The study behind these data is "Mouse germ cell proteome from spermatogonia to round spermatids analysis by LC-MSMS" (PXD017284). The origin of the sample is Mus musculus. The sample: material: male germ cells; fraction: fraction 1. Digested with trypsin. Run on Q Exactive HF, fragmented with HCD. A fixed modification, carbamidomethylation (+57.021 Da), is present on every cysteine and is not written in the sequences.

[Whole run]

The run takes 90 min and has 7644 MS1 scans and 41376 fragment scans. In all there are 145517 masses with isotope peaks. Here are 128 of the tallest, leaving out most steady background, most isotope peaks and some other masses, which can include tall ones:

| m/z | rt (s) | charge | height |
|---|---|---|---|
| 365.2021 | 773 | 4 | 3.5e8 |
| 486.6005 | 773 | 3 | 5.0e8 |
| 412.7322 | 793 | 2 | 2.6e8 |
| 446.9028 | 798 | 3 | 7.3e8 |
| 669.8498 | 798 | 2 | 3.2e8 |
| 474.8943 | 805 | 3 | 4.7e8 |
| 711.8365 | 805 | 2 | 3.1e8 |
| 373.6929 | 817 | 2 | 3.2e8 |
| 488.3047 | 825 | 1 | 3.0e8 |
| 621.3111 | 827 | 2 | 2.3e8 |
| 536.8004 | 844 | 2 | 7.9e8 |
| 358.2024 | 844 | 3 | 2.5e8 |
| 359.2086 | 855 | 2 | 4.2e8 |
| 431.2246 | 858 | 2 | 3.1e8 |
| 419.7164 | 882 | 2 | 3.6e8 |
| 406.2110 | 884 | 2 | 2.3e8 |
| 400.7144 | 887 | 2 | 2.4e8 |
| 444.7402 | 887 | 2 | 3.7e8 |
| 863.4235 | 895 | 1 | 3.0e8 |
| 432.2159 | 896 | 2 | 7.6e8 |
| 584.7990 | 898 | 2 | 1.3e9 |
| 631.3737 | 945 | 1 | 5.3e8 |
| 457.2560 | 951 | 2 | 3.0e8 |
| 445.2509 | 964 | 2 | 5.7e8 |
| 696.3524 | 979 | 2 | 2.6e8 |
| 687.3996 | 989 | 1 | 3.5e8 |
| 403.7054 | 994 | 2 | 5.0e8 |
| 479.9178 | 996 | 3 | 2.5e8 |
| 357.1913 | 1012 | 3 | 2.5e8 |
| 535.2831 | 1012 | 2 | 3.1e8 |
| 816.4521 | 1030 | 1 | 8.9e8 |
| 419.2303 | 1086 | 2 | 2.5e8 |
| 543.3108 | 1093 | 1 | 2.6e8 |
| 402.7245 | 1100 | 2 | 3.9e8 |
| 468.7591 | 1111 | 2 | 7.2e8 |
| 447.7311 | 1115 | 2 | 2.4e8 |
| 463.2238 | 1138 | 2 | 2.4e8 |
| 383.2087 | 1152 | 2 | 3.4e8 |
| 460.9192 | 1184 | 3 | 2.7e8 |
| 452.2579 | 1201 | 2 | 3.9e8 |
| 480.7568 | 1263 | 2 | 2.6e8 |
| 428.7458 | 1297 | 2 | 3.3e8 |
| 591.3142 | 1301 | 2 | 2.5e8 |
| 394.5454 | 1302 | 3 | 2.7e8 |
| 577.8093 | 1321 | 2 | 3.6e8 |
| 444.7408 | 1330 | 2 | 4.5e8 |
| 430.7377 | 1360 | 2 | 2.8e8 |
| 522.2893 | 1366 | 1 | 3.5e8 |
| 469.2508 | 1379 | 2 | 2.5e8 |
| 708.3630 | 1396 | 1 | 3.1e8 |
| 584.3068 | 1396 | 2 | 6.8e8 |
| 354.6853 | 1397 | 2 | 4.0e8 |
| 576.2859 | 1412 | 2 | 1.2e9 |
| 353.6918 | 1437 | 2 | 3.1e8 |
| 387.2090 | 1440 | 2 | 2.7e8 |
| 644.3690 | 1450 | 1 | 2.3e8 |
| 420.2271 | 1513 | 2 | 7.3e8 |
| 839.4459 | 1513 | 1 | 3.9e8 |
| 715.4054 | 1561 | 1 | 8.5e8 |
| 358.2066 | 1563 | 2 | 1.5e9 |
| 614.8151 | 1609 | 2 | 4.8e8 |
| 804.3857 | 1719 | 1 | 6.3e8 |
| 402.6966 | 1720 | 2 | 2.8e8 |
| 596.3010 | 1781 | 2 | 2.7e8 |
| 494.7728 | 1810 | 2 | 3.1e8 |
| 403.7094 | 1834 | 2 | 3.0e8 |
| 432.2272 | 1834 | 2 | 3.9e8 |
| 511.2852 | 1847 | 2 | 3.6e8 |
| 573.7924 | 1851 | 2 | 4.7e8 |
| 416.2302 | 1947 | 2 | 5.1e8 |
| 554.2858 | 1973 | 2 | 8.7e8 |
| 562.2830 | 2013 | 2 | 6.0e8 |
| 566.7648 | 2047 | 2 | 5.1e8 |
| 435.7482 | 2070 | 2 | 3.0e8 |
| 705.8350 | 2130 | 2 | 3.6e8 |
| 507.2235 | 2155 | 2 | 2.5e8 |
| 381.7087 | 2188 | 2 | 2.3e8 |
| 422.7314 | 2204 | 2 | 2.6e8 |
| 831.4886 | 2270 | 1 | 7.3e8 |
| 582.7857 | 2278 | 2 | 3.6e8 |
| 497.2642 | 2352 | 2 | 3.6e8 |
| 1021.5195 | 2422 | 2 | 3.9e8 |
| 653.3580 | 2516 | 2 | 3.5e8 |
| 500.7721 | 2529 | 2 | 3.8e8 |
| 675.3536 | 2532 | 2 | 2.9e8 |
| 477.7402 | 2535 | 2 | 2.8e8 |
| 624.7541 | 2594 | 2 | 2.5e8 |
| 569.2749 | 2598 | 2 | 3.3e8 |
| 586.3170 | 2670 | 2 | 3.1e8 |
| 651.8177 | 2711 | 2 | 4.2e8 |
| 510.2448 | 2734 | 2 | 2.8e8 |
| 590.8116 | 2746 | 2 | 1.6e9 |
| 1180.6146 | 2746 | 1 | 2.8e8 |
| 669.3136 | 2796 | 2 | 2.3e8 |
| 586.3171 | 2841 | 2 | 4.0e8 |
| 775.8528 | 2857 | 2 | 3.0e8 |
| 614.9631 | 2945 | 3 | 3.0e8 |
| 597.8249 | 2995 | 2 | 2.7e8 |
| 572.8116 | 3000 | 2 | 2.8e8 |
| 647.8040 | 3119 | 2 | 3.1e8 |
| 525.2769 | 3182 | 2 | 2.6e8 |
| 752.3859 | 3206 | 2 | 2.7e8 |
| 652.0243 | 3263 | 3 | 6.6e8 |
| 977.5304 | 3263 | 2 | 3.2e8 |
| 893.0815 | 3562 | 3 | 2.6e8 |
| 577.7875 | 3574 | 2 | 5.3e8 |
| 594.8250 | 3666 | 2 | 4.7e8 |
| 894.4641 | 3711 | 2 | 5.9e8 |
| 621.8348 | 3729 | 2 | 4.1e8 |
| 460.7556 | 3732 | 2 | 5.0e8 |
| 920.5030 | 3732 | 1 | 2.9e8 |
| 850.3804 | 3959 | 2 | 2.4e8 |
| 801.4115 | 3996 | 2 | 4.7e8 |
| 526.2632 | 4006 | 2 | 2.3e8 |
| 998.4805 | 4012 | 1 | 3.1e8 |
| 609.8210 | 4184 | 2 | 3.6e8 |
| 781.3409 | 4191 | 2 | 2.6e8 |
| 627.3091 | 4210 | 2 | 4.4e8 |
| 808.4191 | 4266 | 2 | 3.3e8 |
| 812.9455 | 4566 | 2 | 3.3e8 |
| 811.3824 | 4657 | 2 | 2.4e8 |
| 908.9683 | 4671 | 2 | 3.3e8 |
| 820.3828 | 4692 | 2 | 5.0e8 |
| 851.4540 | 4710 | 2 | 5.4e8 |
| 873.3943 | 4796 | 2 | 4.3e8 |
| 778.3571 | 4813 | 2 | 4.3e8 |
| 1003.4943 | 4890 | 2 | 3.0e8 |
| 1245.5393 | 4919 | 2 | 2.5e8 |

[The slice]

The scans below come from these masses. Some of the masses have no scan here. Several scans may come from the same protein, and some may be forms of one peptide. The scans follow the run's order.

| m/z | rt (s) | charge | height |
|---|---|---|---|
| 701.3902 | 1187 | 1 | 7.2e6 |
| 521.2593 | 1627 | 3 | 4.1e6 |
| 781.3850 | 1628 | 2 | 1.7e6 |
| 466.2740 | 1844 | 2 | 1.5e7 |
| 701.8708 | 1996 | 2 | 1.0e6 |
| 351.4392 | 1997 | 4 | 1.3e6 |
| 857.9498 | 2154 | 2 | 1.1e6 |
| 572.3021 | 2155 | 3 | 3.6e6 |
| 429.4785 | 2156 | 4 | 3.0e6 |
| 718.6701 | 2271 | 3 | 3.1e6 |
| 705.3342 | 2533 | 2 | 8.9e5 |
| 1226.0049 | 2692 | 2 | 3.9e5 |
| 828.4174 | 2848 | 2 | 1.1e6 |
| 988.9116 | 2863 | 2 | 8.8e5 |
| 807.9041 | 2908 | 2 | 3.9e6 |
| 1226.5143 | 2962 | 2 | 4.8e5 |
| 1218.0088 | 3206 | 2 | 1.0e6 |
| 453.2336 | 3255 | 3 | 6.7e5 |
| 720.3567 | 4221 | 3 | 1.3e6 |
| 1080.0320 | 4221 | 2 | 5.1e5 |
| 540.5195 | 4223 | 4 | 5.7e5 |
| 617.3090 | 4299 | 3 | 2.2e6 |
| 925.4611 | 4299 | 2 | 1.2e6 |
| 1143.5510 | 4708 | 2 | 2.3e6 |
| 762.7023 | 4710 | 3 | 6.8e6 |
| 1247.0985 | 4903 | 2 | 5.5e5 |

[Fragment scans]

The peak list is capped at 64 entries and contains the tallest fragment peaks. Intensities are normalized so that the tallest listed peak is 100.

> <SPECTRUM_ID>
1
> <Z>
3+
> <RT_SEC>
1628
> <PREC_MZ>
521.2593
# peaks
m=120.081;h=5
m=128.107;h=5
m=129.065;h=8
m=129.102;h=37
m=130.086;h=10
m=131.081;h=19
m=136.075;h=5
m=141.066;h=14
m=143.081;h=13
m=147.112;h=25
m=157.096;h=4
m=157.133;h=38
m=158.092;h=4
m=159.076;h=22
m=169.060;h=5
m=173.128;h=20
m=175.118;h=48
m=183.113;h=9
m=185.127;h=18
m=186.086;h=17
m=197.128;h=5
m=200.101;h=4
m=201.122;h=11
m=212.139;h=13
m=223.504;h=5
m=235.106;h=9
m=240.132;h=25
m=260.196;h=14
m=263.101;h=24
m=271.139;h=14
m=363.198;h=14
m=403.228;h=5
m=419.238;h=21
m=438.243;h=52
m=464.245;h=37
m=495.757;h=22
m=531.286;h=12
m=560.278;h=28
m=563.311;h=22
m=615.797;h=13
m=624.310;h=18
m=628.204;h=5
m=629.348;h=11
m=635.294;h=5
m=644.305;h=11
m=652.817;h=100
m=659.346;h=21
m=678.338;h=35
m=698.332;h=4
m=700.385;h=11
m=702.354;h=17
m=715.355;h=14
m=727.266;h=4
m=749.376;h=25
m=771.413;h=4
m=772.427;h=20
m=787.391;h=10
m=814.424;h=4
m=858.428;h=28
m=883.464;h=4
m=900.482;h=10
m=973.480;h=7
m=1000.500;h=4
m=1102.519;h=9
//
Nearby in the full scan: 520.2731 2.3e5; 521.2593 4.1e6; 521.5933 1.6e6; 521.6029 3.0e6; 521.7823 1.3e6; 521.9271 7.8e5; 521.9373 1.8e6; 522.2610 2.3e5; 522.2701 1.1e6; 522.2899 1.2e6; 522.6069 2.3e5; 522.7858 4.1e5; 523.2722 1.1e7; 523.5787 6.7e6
Likeliest peptide: GTVGQEDSAAARPFR (prob. 99%)
Protein: dCTP pyrophosphatase 1 (Dctpp1, Q9QY93)
Assignments:
120.081,F immonium
129.102,internal VG-CO
131.081,a2
141.066,b2-H2O
143.081,internal AA
157.096,internal VG
158.092,y1-NH3
159.076,b2
173.128,internal TV-CO
175.118,y1
183.113,internal TV-H2O
186.086,internal GQ
201.122,internal TV
240.132,b3-H2O
419.238,y3
438.243,y8++
495.757,y9++
560.278,y10++
615.797,y11-NH3++
624.310,y11++
629.348,y5-NH3
644.305,y12-NH3++
652.817,y12++
700.385,y6-NH3
702.354,y13++
973.480,y9-NH3
1102.519,y10-NH3
Probable second peptide in the scan: LKEDTQVADVTTSR (3+, m/z 521.60): y3 363.198, y4 464.245, y5 563.311, y6 678.338, b6 715.355, y7 749.376, b7 814.424

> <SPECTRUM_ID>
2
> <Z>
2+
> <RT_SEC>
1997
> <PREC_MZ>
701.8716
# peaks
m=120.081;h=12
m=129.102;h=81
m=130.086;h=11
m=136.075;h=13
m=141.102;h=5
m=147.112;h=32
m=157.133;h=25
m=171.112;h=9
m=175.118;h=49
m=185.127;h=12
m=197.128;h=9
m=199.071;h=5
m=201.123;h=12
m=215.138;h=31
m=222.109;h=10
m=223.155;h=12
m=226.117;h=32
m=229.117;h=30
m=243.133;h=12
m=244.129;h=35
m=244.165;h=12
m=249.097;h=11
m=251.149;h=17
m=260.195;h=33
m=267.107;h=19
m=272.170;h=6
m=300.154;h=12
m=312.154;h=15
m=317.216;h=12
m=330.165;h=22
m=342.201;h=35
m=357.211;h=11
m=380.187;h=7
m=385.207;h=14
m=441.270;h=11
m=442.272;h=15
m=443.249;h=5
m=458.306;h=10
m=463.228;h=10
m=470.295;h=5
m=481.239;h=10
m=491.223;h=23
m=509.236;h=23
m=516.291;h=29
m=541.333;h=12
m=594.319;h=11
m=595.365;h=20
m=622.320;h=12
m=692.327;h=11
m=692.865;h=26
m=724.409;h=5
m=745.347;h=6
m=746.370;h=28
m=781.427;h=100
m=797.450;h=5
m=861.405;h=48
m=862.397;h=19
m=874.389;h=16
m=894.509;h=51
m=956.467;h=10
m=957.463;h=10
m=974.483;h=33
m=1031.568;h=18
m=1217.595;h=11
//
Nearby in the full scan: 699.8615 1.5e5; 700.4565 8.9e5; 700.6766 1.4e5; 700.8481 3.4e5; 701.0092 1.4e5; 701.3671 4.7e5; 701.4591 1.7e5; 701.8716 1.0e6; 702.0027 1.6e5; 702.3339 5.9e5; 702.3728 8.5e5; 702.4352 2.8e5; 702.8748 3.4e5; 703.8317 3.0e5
Likeliest peptide: ELEHLGEHALVR (prob. 99%)
Protein: Zinc finger protein basonuclin-1 (Bnc1, O35914)
Assignments:
175.118,y1
215.138,a2
243.133,b2
300.154,internal LGE
458.306,y4
481.239,a4
491.223,b4-H2O
509.236,b4
516.291,y9++
594.319,a5
595.365,y5
622.320,b5
692.865,precursor-H2O++
724.409,y6
781.427,y7
894.509,y8
1031.568,y9

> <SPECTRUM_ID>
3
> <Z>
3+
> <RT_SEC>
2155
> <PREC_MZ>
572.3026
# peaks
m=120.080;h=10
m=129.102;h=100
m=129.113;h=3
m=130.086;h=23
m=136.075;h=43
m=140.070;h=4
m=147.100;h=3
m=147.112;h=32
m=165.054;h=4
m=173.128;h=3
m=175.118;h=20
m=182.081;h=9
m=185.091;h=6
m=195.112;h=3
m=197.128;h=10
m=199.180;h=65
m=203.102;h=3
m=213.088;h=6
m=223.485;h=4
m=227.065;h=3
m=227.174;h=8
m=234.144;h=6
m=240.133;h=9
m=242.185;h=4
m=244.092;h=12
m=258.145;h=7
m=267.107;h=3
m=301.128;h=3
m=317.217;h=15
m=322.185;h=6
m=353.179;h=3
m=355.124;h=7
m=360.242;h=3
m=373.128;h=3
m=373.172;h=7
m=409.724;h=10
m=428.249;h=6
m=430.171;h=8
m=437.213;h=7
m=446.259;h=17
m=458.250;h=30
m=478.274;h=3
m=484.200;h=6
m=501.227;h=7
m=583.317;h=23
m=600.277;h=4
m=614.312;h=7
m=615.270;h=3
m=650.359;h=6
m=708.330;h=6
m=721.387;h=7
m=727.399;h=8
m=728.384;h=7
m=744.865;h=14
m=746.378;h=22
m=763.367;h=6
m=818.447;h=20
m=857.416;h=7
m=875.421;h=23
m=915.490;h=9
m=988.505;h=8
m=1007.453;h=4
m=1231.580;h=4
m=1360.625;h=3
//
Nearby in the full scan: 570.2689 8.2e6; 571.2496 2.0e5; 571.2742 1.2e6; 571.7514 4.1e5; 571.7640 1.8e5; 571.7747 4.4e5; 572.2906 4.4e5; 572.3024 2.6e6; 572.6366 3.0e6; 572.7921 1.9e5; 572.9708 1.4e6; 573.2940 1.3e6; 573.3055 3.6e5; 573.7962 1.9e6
Likeliest peptide: LIKEDQIEYHEGLK (prob. 99%)
Protein: Dedicator of cytokinesis protein 11 (Dock11, A2AF47)
Assignments:
129.102,y1-H2O
130.086,y1-NH3
136.075,Y immonium
147.112,y1
199.180,a2
227.174,b2
234.144,b4-NH3++
240.133,internal KE-H2O
242.185,y2-H2O
244.092,internal DQ
258.145,internal KE
267.107,internal HE
301.128,internal YH
317.217,y3
373.172,internal KED
428.249,y4-H2O
430.171,internal EYH
437.213,internal HEGL
446.259,y4
501.227,internal KEDQ
583.317,y5
727.399,b6
744.865,y12++
746.378,y6
857.416,y7-H2O
875.421,y7
988.505,y8
1231.580,y10
1360.625,y11

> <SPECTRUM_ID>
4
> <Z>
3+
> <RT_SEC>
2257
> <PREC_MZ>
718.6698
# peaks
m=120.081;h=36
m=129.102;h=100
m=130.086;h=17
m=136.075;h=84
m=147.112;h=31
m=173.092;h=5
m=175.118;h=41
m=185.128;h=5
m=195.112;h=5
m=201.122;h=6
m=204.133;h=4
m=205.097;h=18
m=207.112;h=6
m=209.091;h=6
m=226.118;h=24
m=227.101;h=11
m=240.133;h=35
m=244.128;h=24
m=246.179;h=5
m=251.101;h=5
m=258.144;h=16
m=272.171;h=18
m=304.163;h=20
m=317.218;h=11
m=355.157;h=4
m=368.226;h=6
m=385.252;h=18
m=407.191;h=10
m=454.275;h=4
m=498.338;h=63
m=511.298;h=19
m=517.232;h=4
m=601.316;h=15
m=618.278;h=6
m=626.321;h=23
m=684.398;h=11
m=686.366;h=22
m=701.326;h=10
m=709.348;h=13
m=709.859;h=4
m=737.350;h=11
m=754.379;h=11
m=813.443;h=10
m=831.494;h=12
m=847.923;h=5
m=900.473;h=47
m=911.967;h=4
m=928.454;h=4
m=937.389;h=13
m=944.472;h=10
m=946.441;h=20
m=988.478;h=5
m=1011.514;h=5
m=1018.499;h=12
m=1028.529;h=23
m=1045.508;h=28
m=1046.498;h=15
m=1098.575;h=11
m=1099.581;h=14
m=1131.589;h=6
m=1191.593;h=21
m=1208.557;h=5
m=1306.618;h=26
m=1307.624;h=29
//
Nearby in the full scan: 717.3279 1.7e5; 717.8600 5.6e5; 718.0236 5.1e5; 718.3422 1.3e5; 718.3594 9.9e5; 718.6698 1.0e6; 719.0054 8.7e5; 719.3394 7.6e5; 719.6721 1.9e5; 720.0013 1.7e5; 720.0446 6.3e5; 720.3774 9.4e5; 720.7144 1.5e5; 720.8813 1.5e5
Likeliest peptide: GSLASDKDTAYGSFQN(deam)GHGIK (prob. 99%)
Protein: Dedicator of cytokinesis protein 11 (Dock11, A2AF47)
Assignments:
120.081,F immonium
129.102,y1-H2O
130.086,y1-NH3
136.075,Y immonium
147.112,y1
240.133,b3-H2O
258.144,b3
317.218,y3
454.275,y4
511.298,y5
618.278,b13-H2O++
626.321,y6
737.350,y7-NH3
754.379,y7
946.441,b10
988.478,y9
1045.508,y10
1208.557,y11

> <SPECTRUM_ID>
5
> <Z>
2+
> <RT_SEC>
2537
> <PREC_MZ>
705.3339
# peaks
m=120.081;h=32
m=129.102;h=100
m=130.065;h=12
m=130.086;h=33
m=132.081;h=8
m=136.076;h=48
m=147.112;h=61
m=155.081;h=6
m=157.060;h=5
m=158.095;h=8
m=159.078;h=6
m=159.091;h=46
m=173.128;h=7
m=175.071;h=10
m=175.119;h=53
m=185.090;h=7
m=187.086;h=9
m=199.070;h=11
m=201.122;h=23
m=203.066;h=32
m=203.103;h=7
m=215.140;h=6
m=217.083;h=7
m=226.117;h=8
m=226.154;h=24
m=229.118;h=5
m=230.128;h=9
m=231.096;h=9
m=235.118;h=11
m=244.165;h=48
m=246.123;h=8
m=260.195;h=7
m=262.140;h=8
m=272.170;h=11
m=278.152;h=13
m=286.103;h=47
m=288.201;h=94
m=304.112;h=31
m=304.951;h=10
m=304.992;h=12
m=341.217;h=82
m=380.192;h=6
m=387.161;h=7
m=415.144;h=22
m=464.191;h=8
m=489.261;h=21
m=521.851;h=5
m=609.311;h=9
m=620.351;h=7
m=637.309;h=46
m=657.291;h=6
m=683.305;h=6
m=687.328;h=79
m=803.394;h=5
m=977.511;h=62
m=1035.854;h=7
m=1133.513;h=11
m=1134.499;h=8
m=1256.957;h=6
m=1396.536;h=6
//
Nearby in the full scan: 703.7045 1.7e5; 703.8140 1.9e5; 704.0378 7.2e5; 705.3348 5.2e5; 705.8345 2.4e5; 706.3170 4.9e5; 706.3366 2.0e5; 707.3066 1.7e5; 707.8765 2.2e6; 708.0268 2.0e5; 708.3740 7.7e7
Likeliest peptide: SDTEPGPQAWPPK (prob. 95%)
Protein: dCTP pyrophosphatase 1 (Dctpp1, Q9QY93)
Assignments:
129.102,y1-H2O
130.086,y1-NH3
147.112,y1
159.091,W immonium
175.071,a2
203.066,b2
226.154,y2-H2O
244.165,y2
286.103,b3-H2O
304.112,b3
341.217,y3
380.192,internal PGPQ
415.144,b4-H2O
489.261,y9++
637.309,internal PGPQAW
977.511,y9

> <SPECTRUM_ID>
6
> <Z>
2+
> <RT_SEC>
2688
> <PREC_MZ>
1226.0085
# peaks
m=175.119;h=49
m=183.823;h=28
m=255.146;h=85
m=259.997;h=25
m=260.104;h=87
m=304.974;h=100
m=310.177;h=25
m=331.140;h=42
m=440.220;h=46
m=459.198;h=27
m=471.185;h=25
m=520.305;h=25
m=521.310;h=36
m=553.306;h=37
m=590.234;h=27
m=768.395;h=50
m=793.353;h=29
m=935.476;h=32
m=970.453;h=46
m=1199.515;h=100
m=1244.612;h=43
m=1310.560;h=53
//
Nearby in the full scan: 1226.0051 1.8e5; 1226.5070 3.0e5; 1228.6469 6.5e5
Likeliest peptide: MQAQMQM(ox)QMQGGDSDSGALGQHV (prob. 50%); or MQAQMQMQM(ox)QGGDSDSGALGQHV (prob. 40%)
Positional isomers that this scan does not fully resolve.
Protein: Septin-2 (Septin2, P42208)
Assignments, taking the likeliest candidate:
255.146,y2
260.104,b2
331.140,b3
440.220,y4
459.198,b4
553.306,y5
590.234,b5
768.395,y8
970.453,y10
1199.515,y13
1310.560,y14-NH3

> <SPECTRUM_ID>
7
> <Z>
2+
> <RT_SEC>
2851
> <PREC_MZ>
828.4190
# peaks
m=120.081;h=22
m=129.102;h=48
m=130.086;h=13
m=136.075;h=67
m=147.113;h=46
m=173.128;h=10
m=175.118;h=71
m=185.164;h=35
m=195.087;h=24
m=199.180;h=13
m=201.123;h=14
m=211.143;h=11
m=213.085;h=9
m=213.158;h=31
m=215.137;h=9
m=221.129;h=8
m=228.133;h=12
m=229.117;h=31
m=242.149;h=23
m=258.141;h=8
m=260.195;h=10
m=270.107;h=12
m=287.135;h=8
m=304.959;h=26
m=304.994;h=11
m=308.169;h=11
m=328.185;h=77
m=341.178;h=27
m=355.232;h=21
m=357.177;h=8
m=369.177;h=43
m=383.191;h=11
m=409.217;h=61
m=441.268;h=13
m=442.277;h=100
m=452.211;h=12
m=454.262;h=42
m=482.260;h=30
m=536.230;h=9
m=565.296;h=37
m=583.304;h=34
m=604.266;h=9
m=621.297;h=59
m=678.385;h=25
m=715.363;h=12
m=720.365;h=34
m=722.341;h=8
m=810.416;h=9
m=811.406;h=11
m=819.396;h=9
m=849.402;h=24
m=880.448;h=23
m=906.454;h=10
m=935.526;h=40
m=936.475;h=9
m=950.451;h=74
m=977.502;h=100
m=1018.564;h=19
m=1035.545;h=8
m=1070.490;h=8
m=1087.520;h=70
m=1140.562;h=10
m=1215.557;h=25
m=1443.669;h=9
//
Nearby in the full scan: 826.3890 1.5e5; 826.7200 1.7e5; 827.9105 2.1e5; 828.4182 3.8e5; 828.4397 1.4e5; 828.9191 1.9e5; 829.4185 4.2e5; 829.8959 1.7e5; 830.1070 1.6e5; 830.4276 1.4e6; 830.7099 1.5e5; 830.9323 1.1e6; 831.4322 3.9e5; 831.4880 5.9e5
Likeliest peptide: IVDLQHTEVPDAYR (prob. 99%)
Protein: Protein NATD1 (Natd1, Q9DBW3)
Assignments:
136.075,Y immonium
175.118,y1
185.164,a2
201.123,internal DL-CO
213.085,internal PD
213.158,b2
229.117,internal DL
242.149,internal LQ
328.185,b3
357.177,internal DLQ
383.191,internal VPDA
409.217,y3
441.268,b4
604.266,y5-NH3
621.297,y5
720.365,y6
722.341,y12++
849.402,y7
936.475,b8
950.451,y8
1035.545,b9
1070.490,y9-NH3
1087.520,y9
1215.557,y10
1443.669,y12

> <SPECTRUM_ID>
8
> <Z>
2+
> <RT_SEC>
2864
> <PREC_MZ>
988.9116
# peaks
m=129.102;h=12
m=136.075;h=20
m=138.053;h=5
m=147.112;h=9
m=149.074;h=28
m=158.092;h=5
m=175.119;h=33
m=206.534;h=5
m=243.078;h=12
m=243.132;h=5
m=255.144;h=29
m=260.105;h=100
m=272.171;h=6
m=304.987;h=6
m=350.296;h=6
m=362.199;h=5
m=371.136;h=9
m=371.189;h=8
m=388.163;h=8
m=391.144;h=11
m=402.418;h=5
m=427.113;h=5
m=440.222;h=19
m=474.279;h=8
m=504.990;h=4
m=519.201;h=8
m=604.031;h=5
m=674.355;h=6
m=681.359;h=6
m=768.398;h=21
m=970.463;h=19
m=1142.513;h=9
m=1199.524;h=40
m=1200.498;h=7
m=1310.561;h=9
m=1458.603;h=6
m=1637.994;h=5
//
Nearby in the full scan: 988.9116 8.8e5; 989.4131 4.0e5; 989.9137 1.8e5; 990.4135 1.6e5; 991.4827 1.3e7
Likeliest peptide: MQMQMQGGDSDSGALGQHV (prob. 99%)
Protein: Septin-2 (Septin2, P42208)
Assignments:
243.078,b2-NH3
255.144,y2
260.105,b2
388.163,internal QMQ
391.144,b3
440.222,y4
519.201,b4
681.359,y7
768.398,y8
970.463,y10
1142.513,y12
1199.524,y13
1310.561,y14-NH3
1458.603,y15

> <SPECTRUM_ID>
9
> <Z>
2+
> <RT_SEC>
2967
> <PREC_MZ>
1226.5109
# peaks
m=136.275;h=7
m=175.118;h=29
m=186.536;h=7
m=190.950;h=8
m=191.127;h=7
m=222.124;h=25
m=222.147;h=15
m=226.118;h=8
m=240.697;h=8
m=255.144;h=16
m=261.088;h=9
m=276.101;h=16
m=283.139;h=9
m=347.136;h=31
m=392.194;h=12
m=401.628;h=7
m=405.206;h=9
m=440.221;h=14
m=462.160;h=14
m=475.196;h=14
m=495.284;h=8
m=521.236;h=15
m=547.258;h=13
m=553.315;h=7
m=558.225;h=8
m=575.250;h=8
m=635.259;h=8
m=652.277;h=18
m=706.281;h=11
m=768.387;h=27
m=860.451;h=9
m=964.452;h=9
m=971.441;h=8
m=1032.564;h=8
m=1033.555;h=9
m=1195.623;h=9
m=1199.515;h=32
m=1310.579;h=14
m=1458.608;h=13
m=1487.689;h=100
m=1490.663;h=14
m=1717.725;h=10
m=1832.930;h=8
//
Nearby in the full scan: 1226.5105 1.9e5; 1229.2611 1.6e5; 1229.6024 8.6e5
Likeliest peptide: M(ox)QAQMQMQMQGGDSDSGALGQHV via the M+1 peak (prob. 90%)
Protein: Septin-2 (Septin2, P42208)
Assignments:
255.144,y2
276.101,b2
283.139,b3-CH4SO
347.136,b3
440.221,y4
475.196,b4
553.315,y5
768.387,y8
1199.515,y13
1310.579,y14-NH3
1458.608,y15
1717.725,y17

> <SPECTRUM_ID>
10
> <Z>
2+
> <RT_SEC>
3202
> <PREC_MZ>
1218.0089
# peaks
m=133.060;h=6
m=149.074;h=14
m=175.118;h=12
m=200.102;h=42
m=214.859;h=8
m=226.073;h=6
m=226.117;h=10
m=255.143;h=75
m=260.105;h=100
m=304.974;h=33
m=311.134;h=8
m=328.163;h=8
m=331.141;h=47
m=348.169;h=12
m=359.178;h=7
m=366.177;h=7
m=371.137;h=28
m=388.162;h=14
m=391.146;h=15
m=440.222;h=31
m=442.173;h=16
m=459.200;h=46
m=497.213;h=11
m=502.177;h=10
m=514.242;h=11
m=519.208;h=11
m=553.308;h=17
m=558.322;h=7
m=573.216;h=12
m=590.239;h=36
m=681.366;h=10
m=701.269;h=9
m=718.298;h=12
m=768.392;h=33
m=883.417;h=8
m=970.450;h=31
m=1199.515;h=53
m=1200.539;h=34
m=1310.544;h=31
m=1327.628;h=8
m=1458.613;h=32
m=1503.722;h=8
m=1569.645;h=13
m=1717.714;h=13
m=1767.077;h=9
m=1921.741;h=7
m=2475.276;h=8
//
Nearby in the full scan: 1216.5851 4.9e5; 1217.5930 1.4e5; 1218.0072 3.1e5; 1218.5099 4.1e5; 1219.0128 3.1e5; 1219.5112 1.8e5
Against scan 8, the neutral mass is about 458.19 Da heavier. The peaks in common include scan 8's b2, y2, y4, y7, y8, y10, y13 and y15.
Likeliest peptide: MQAQMQMQMQGGDSDSGALGQHV (prob. 99%)
Protein: Septin-2 (Septin2, P42208)
Assignments:
200.102,internal QA
255.143,y2
260.105,b2
331.141,b3
366.177,y3-NH3
388.162,internal QMQ
391.146,internal MQM
440.222,y4
442.173,b4-NH3
459.200,b4
553.308,y5
573.216,b5-NH3
590.239,b5
681.366,y7
701.269,b6-NH3
718.298,b6
768.392,y8
883.417,y9
970.450,y10
1199.515,y13
1310.544,y14-NH3
1458.613,y15
1569.645,y16-NH3
1717.714,y17

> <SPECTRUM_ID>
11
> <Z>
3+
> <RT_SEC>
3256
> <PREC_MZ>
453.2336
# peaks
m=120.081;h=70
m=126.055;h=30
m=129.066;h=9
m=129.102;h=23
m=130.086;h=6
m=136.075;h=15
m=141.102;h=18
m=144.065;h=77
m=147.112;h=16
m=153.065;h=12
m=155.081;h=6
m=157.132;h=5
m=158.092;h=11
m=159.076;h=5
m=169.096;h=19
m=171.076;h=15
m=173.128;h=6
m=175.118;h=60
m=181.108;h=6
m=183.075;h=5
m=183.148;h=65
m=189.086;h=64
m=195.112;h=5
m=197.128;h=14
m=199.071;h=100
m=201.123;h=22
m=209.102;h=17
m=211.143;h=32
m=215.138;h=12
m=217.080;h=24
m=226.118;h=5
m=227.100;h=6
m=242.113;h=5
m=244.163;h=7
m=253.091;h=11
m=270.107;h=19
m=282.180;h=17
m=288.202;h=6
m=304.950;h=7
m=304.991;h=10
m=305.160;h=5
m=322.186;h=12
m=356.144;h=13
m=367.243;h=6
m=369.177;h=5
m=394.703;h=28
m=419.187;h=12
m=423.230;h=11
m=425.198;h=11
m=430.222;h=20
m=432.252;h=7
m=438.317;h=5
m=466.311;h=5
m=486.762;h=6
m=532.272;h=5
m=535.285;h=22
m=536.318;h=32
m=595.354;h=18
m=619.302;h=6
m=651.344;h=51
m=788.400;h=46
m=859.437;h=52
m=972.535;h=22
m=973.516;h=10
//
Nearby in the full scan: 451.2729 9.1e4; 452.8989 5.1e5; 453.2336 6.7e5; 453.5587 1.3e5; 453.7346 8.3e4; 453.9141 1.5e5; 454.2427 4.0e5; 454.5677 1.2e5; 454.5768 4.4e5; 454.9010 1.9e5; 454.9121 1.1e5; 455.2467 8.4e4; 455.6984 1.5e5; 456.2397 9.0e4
Likeliest peptide: EQQLRQERDR (prob. 30%)
Protein: Trichohyalin (Tchh, A0A0B4J1F9), if the peptide is right
Assignments:
158.092,y1-NH3
175.118,y1
430.222,y6++
486.762,y7++
859.437,y6

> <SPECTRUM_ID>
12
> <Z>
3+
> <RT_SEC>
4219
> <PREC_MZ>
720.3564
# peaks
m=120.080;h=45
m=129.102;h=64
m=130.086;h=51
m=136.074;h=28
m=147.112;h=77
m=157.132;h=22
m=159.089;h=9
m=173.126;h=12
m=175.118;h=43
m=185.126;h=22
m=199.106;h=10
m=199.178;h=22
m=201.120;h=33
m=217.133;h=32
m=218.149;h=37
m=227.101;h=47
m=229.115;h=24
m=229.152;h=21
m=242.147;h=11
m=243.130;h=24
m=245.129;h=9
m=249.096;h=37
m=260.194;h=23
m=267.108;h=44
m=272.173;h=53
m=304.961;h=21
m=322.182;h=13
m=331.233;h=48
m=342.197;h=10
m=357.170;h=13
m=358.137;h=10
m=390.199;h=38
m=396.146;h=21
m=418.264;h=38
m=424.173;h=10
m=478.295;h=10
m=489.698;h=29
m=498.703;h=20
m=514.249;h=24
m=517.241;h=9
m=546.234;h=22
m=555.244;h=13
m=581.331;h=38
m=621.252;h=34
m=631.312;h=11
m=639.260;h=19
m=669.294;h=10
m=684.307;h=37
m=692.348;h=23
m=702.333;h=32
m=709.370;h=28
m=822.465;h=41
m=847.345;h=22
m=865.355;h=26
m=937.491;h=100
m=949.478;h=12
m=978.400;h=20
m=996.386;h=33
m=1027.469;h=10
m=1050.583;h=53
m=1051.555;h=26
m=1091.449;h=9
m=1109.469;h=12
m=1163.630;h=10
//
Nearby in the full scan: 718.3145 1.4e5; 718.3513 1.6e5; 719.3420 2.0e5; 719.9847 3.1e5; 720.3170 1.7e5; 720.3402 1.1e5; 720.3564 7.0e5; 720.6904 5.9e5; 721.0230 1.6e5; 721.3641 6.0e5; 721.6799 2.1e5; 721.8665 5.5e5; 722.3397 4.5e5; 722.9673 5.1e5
Likeliest peptide: EHEKDPEMLIDLQYSLAK (prob. 99%)
Protein: Dedicator of cytokinesis protein 11 (Dock11, A2AF47)
Assignments:
129.102,y1-H2O
130.086,y1-NH3
136.074,Y immonium
147.112,y1
157.132,internal LA-CO
185.126,internal LA
199.106,internal PE-CO
201.120,y2-NH3
217.133,internal ML-CO
218.149,y2
227.101,internal PE
229.115,internal ID
242.147,internal LQ
245.129,internal ML
249.096,b2-H2O
267.108,b2
331.233,y3
342.197,internal LID
396.146,b3
418.264,y4
424.173,b7-H2O++
489.698,b8-H2O++
498.703,b8++
546.234,b9-H2O++
555.244,b9++
581.331,y5
621.252,b5-H2O
639.260,b5
669.294,b11++
692.348,y6-NH3
709.370,y6
822.465,y7
847.345,b7-H2O
865.355,b7
937.491,y8
978.400,b8-H2O
996.386,b8
1050.583,y9
1109.469,b9

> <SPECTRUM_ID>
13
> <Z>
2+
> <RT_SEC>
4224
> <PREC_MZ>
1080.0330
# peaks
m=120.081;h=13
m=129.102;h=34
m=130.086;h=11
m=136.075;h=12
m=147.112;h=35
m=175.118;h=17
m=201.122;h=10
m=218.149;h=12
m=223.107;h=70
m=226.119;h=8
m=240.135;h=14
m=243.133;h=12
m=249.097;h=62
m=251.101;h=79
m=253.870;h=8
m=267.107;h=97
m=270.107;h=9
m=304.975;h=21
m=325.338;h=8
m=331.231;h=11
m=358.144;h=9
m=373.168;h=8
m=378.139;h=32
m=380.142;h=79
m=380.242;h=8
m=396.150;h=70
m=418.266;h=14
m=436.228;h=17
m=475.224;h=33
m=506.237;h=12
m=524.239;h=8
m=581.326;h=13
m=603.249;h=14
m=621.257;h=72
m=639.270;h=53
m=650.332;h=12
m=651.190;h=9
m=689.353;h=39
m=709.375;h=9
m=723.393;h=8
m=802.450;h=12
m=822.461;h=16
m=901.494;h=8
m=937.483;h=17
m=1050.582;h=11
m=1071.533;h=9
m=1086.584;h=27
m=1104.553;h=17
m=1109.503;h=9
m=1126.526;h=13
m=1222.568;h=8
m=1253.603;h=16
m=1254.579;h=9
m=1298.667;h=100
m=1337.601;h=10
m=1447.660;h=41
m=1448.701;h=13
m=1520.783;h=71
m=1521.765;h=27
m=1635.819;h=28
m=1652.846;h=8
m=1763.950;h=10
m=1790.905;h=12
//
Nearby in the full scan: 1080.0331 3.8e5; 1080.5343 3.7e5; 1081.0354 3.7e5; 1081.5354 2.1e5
The same neutral mass as scan 12, in a different charge state and at about the same time. Shared peaks include scan 12's y2, y3, y4, y5, y6, y7, y8 and y9.
Likeliest peptide: EHEKDPEMLIDLQYSLAK (prob. 99%)
Protein: Dedicator of cytokinesis protein 11 (Dock11, A2AF47)
Assignments:
129.102,y1-H2O
130.086,y1-NH3
136.075,Y immonium
147.112,y1
201.122,y2-NH3
218.149,y2
223.107,internal YS-CO
249.097,b2-H2O
251.101,internal YS
267.107,b2
331.231,y3
358.144,internal PEM
373.168,internal EKD
378.139,b3-H2O
396.150,b3
418.266,y4
506.237,b4-H2O
524.239,b4
581.326,y5
621.257,b5-H2O
639.270,b5
709.375,y6
822.461,y7
937.483,y8
1050.582,y9
1071.533,precursor-NH3++
1109.503,b9
1222.568,b10
1337.601,b11
1520.783,y13
1635.819,y14

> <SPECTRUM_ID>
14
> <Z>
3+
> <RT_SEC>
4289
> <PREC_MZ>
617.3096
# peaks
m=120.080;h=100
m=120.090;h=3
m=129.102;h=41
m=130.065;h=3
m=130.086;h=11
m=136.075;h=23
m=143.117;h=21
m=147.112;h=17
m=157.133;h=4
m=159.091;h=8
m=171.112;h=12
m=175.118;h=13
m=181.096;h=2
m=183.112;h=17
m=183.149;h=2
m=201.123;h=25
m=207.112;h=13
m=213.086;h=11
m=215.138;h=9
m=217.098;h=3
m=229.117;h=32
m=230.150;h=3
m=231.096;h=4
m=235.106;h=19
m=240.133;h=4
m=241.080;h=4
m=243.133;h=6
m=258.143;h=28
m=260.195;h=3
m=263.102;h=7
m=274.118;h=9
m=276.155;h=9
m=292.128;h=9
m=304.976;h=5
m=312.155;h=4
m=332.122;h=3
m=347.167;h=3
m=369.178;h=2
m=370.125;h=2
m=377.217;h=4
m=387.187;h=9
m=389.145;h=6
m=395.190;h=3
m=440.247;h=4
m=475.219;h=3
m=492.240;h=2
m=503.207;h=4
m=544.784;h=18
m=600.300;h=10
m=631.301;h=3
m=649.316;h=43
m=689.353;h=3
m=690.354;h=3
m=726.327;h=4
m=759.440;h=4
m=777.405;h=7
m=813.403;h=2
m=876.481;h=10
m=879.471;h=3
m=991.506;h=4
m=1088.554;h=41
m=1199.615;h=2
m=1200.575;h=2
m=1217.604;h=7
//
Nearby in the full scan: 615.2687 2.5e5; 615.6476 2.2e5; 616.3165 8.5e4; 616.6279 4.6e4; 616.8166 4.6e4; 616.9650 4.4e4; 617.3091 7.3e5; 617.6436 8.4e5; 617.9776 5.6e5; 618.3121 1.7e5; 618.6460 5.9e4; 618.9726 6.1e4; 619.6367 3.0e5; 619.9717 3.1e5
Likeliest peptide: LDFSGIEPDVKPFEEK (prob. 99%)
Protein: Dedicator of cytokinesis protein 11 (Dock11, A2AF47)
Assignments:
120.080,F immonium
129.102,y1-H2O
130.086,y1-NH3
143.117,internal GI-CO
147.112,y1
171.112,internal GI
201.123,a2
207.112,internal FS-CO
213.086,internal PD
215.138,internal IE-CO
217.098,internal FS-H2O
229.117,b2
235.106,internal FS
243.133,internal IE
258.143,y2-H2O
263.102,internal DF
274.118,internal FSG-H2O
276.155,y2
292.128,internal FSG
312.155,internal PDV
387.187,y3-H2O
440.247,internal PDVK
544.784,y9++
600.300,y10-H2O++
631.301,y5-H2O
649.316,y5
777.405,y6
876.481,y7
991.506,y8
1088.554,y9
1200.575,y10-NH3
1217.604,y10

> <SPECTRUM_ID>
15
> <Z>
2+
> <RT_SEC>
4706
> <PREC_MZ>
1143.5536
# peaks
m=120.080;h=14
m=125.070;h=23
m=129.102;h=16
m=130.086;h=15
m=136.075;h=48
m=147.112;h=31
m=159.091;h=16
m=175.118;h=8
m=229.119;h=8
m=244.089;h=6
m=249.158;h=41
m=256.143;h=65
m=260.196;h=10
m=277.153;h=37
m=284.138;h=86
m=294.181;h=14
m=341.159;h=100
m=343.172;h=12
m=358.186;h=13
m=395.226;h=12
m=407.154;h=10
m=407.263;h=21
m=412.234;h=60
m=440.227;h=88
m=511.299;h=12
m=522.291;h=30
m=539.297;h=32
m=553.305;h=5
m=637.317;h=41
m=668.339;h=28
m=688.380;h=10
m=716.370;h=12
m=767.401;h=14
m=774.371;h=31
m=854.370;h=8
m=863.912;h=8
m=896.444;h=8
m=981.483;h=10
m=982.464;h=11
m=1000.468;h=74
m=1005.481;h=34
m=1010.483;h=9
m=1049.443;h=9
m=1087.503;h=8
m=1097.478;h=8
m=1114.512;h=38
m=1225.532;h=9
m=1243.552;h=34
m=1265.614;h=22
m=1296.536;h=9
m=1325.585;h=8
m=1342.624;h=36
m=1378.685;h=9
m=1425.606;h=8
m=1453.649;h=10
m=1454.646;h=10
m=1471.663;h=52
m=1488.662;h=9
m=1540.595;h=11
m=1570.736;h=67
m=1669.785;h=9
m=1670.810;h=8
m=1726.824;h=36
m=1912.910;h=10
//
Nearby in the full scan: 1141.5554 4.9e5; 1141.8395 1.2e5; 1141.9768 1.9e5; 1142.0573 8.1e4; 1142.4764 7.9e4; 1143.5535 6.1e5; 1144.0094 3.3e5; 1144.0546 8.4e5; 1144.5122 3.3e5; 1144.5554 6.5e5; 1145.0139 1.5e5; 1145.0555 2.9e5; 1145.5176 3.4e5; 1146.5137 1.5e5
Likeliest peptide: LYPWGVVEVENPEHN(deam)DFLK (prob. 99%)
Protein: Septin-2 (Septin2, P42208)
Assignments:
120.080,F immonium
129.102,y1-H2O
130.086,y1-NH3
136.075,Y immonium
147.112,y1
159.091,W immonium
229.119,internal VE
249.158,a2
256.143,internal PW-CO
260.196,y2
277.153,b2
284.138,internal PW
341.159,internal PWG
407.263,y3
440.227,internal PWGV
522.291,y4
539.297,internal PWGVV
637.317,y5
668.339,internal PWGVVE
688.380,a6
716.370,b6
774.371,y6
863.912,y15++
982.464,y8-H2O
1000.468,y8
1005.481,y17++
1097.478,y9-NH3
1114.512,y9
1225.532,y10-H2O
1243.552,y10
1325.585,y11-NH3
1342.624,y11
1453.649,y12-H2O
1454.646,y12-NH3
1471.663,y12
1570.736,y13
1669.785,y14
1726.824,y15
1912.910,y16

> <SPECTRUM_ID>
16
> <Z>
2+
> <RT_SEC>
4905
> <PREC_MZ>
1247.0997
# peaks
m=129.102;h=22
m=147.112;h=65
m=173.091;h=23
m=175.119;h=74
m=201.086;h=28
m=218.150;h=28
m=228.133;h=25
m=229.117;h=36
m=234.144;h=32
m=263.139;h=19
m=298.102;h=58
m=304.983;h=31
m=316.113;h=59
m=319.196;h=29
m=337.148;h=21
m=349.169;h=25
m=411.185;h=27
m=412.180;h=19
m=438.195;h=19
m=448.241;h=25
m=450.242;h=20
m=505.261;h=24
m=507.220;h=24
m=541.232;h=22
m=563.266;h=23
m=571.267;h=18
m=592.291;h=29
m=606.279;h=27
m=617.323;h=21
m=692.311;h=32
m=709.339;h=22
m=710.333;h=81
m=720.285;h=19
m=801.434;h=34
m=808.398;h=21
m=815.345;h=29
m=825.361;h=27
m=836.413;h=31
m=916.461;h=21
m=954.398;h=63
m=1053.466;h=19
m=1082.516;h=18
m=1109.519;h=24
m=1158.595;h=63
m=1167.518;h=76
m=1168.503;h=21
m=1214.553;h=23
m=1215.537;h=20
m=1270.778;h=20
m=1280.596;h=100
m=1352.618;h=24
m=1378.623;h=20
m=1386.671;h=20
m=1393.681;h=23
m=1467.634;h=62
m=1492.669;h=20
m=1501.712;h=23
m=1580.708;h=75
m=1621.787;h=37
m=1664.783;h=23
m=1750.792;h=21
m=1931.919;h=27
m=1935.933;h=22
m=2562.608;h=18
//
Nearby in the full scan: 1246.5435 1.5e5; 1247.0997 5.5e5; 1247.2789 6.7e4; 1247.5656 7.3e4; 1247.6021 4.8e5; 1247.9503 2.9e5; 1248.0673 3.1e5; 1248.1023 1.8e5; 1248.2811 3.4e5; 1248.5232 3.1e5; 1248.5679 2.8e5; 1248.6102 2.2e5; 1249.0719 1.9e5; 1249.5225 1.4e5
Likeliest peptide: SSLGAENNVDLILNVEDFDVDSK (prob. 99%)
Protein: Lipid scramblase CLPTM1L (Clptm1l, Q8BXA5)
Assignments:
129.102,y1-H2O
147.112,y1
234.144,y2
349.169,y3
448.241,y4
563.266,y5
710.333,y6
825.361,y7
954.398,y8
1053.466,y9
1082.516,b11-H2O
1167.518,y10
1280.596,y11
1393.681,y12
1621.787,y14
1931.919,y17-NH3
Probable second peptide in the scan: AEGSDVANAVLDGADCIMLSGETAK (2+, m/z 1247.57): b2 201.086, y2 218.150, y3 319.196, y5 505.261, y6 592.291, b9 815.345, y8 836.413, y13 1352.618, y14 1467.634

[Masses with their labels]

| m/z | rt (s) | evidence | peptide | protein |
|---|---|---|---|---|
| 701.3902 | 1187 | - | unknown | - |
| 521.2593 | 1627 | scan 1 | GTVGQEDSAAARPFR | Dctpp1 |
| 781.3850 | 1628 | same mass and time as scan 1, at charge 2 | GTVGQEDSAAARPFR | Dctpp1 |
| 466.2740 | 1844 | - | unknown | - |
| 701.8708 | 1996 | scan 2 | ELEHLGEHALVR | Bnc1 |
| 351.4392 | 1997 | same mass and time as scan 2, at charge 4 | ELEHLGEHALVR | Bnc1 |
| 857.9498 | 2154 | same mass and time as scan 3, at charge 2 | LIKEDQIEYHEGLK | Dock11 |
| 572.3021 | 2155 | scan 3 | LIKEDQIEYHEGLK | Dock11 |
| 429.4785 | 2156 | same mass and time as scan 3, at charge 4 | LIKEDQIEYHEGLK | Dock11 |
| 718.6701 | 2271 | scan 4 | GSLASDKDTAYGSFQN(deam)GHGIK | Dock11 |
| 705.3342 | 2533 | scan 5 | SDTEPGPQAWPPK | Dctpp1 |
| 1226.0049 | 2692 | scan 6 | MQAQMQM(ox)QMQGGDSDSGALGQHV (site uncertain) | Septin2 |
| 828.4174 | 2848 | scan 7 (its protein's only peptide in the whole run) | IVDLQHTEVPDAYR | Natd1 (rests on one peptide) |
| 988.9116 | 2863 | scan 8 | MQMQMQGGDSDSGALGQHV | Septin2 |
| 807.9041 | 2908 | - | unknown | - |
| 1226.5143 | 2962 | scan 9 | M(ox)QAQMQMQMQGGDSDSGALGQHV via the M+1 peak | Septin2 |
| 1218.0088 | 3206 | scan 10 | MQAQMQMQMQGGDSDSGALGQHV | Septin2 |
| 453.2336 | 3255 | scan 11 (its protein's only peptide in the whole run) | EQQLRQERDR (only a guess) | Tchh, if the peptide is right (rests on one peptide) |
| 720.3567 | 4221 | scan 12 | EHEKDPEMLIDLQYSLAK | Dock11 |
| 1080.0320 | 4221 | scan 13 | EHEKDPEMLIDLQYSLAK | Dock11 |
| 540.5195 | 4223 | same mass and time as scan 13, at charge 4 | EHEKDPEMLIDLQYSLAK | Dock11 |
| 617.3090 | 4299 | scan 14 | LDFSGIEPDVKPFEEK | Dock11 |
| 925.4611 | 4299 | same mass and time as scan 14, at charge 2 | LDFSGIEPDVKPFEEK | Dock11 |
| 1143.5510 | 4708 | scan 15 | LYPWGVVEVENPEHN(deam)DFLK | Septin2 |
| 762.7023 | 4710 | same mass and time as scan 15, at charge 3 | LYPWGVVEVENPEHN(deam)DFLK | Septin2 |
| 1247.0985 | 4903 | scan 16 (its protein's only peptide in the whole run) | SSLGAENNVDLILNVEDFDVDSK | Clptm1l (rests on one peptide) |

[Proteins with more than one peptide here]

- Scans 1 and 5: 2 peptides of dCTP pyrophosphatase 1 (Dctpp1, Q9QY93). These scans cover residues 10-24 and 75-87 of its 170 residues.
- Scans 3, 4, 12, 13 and 14: 4 peptides of Dedicator of cytokinesis protein 11 (Dock11, A2AF47). These scans cover residues 347-362, 1213-1233, 1592-1609 and 2004-2017 of its 2073 residues.
- Scans 6, 8, 9, 10 and 15: 3 peptides of Septin-2 (Septin2, P42208). These scans cover residues 257-275 and 339-361 of its 361 residues.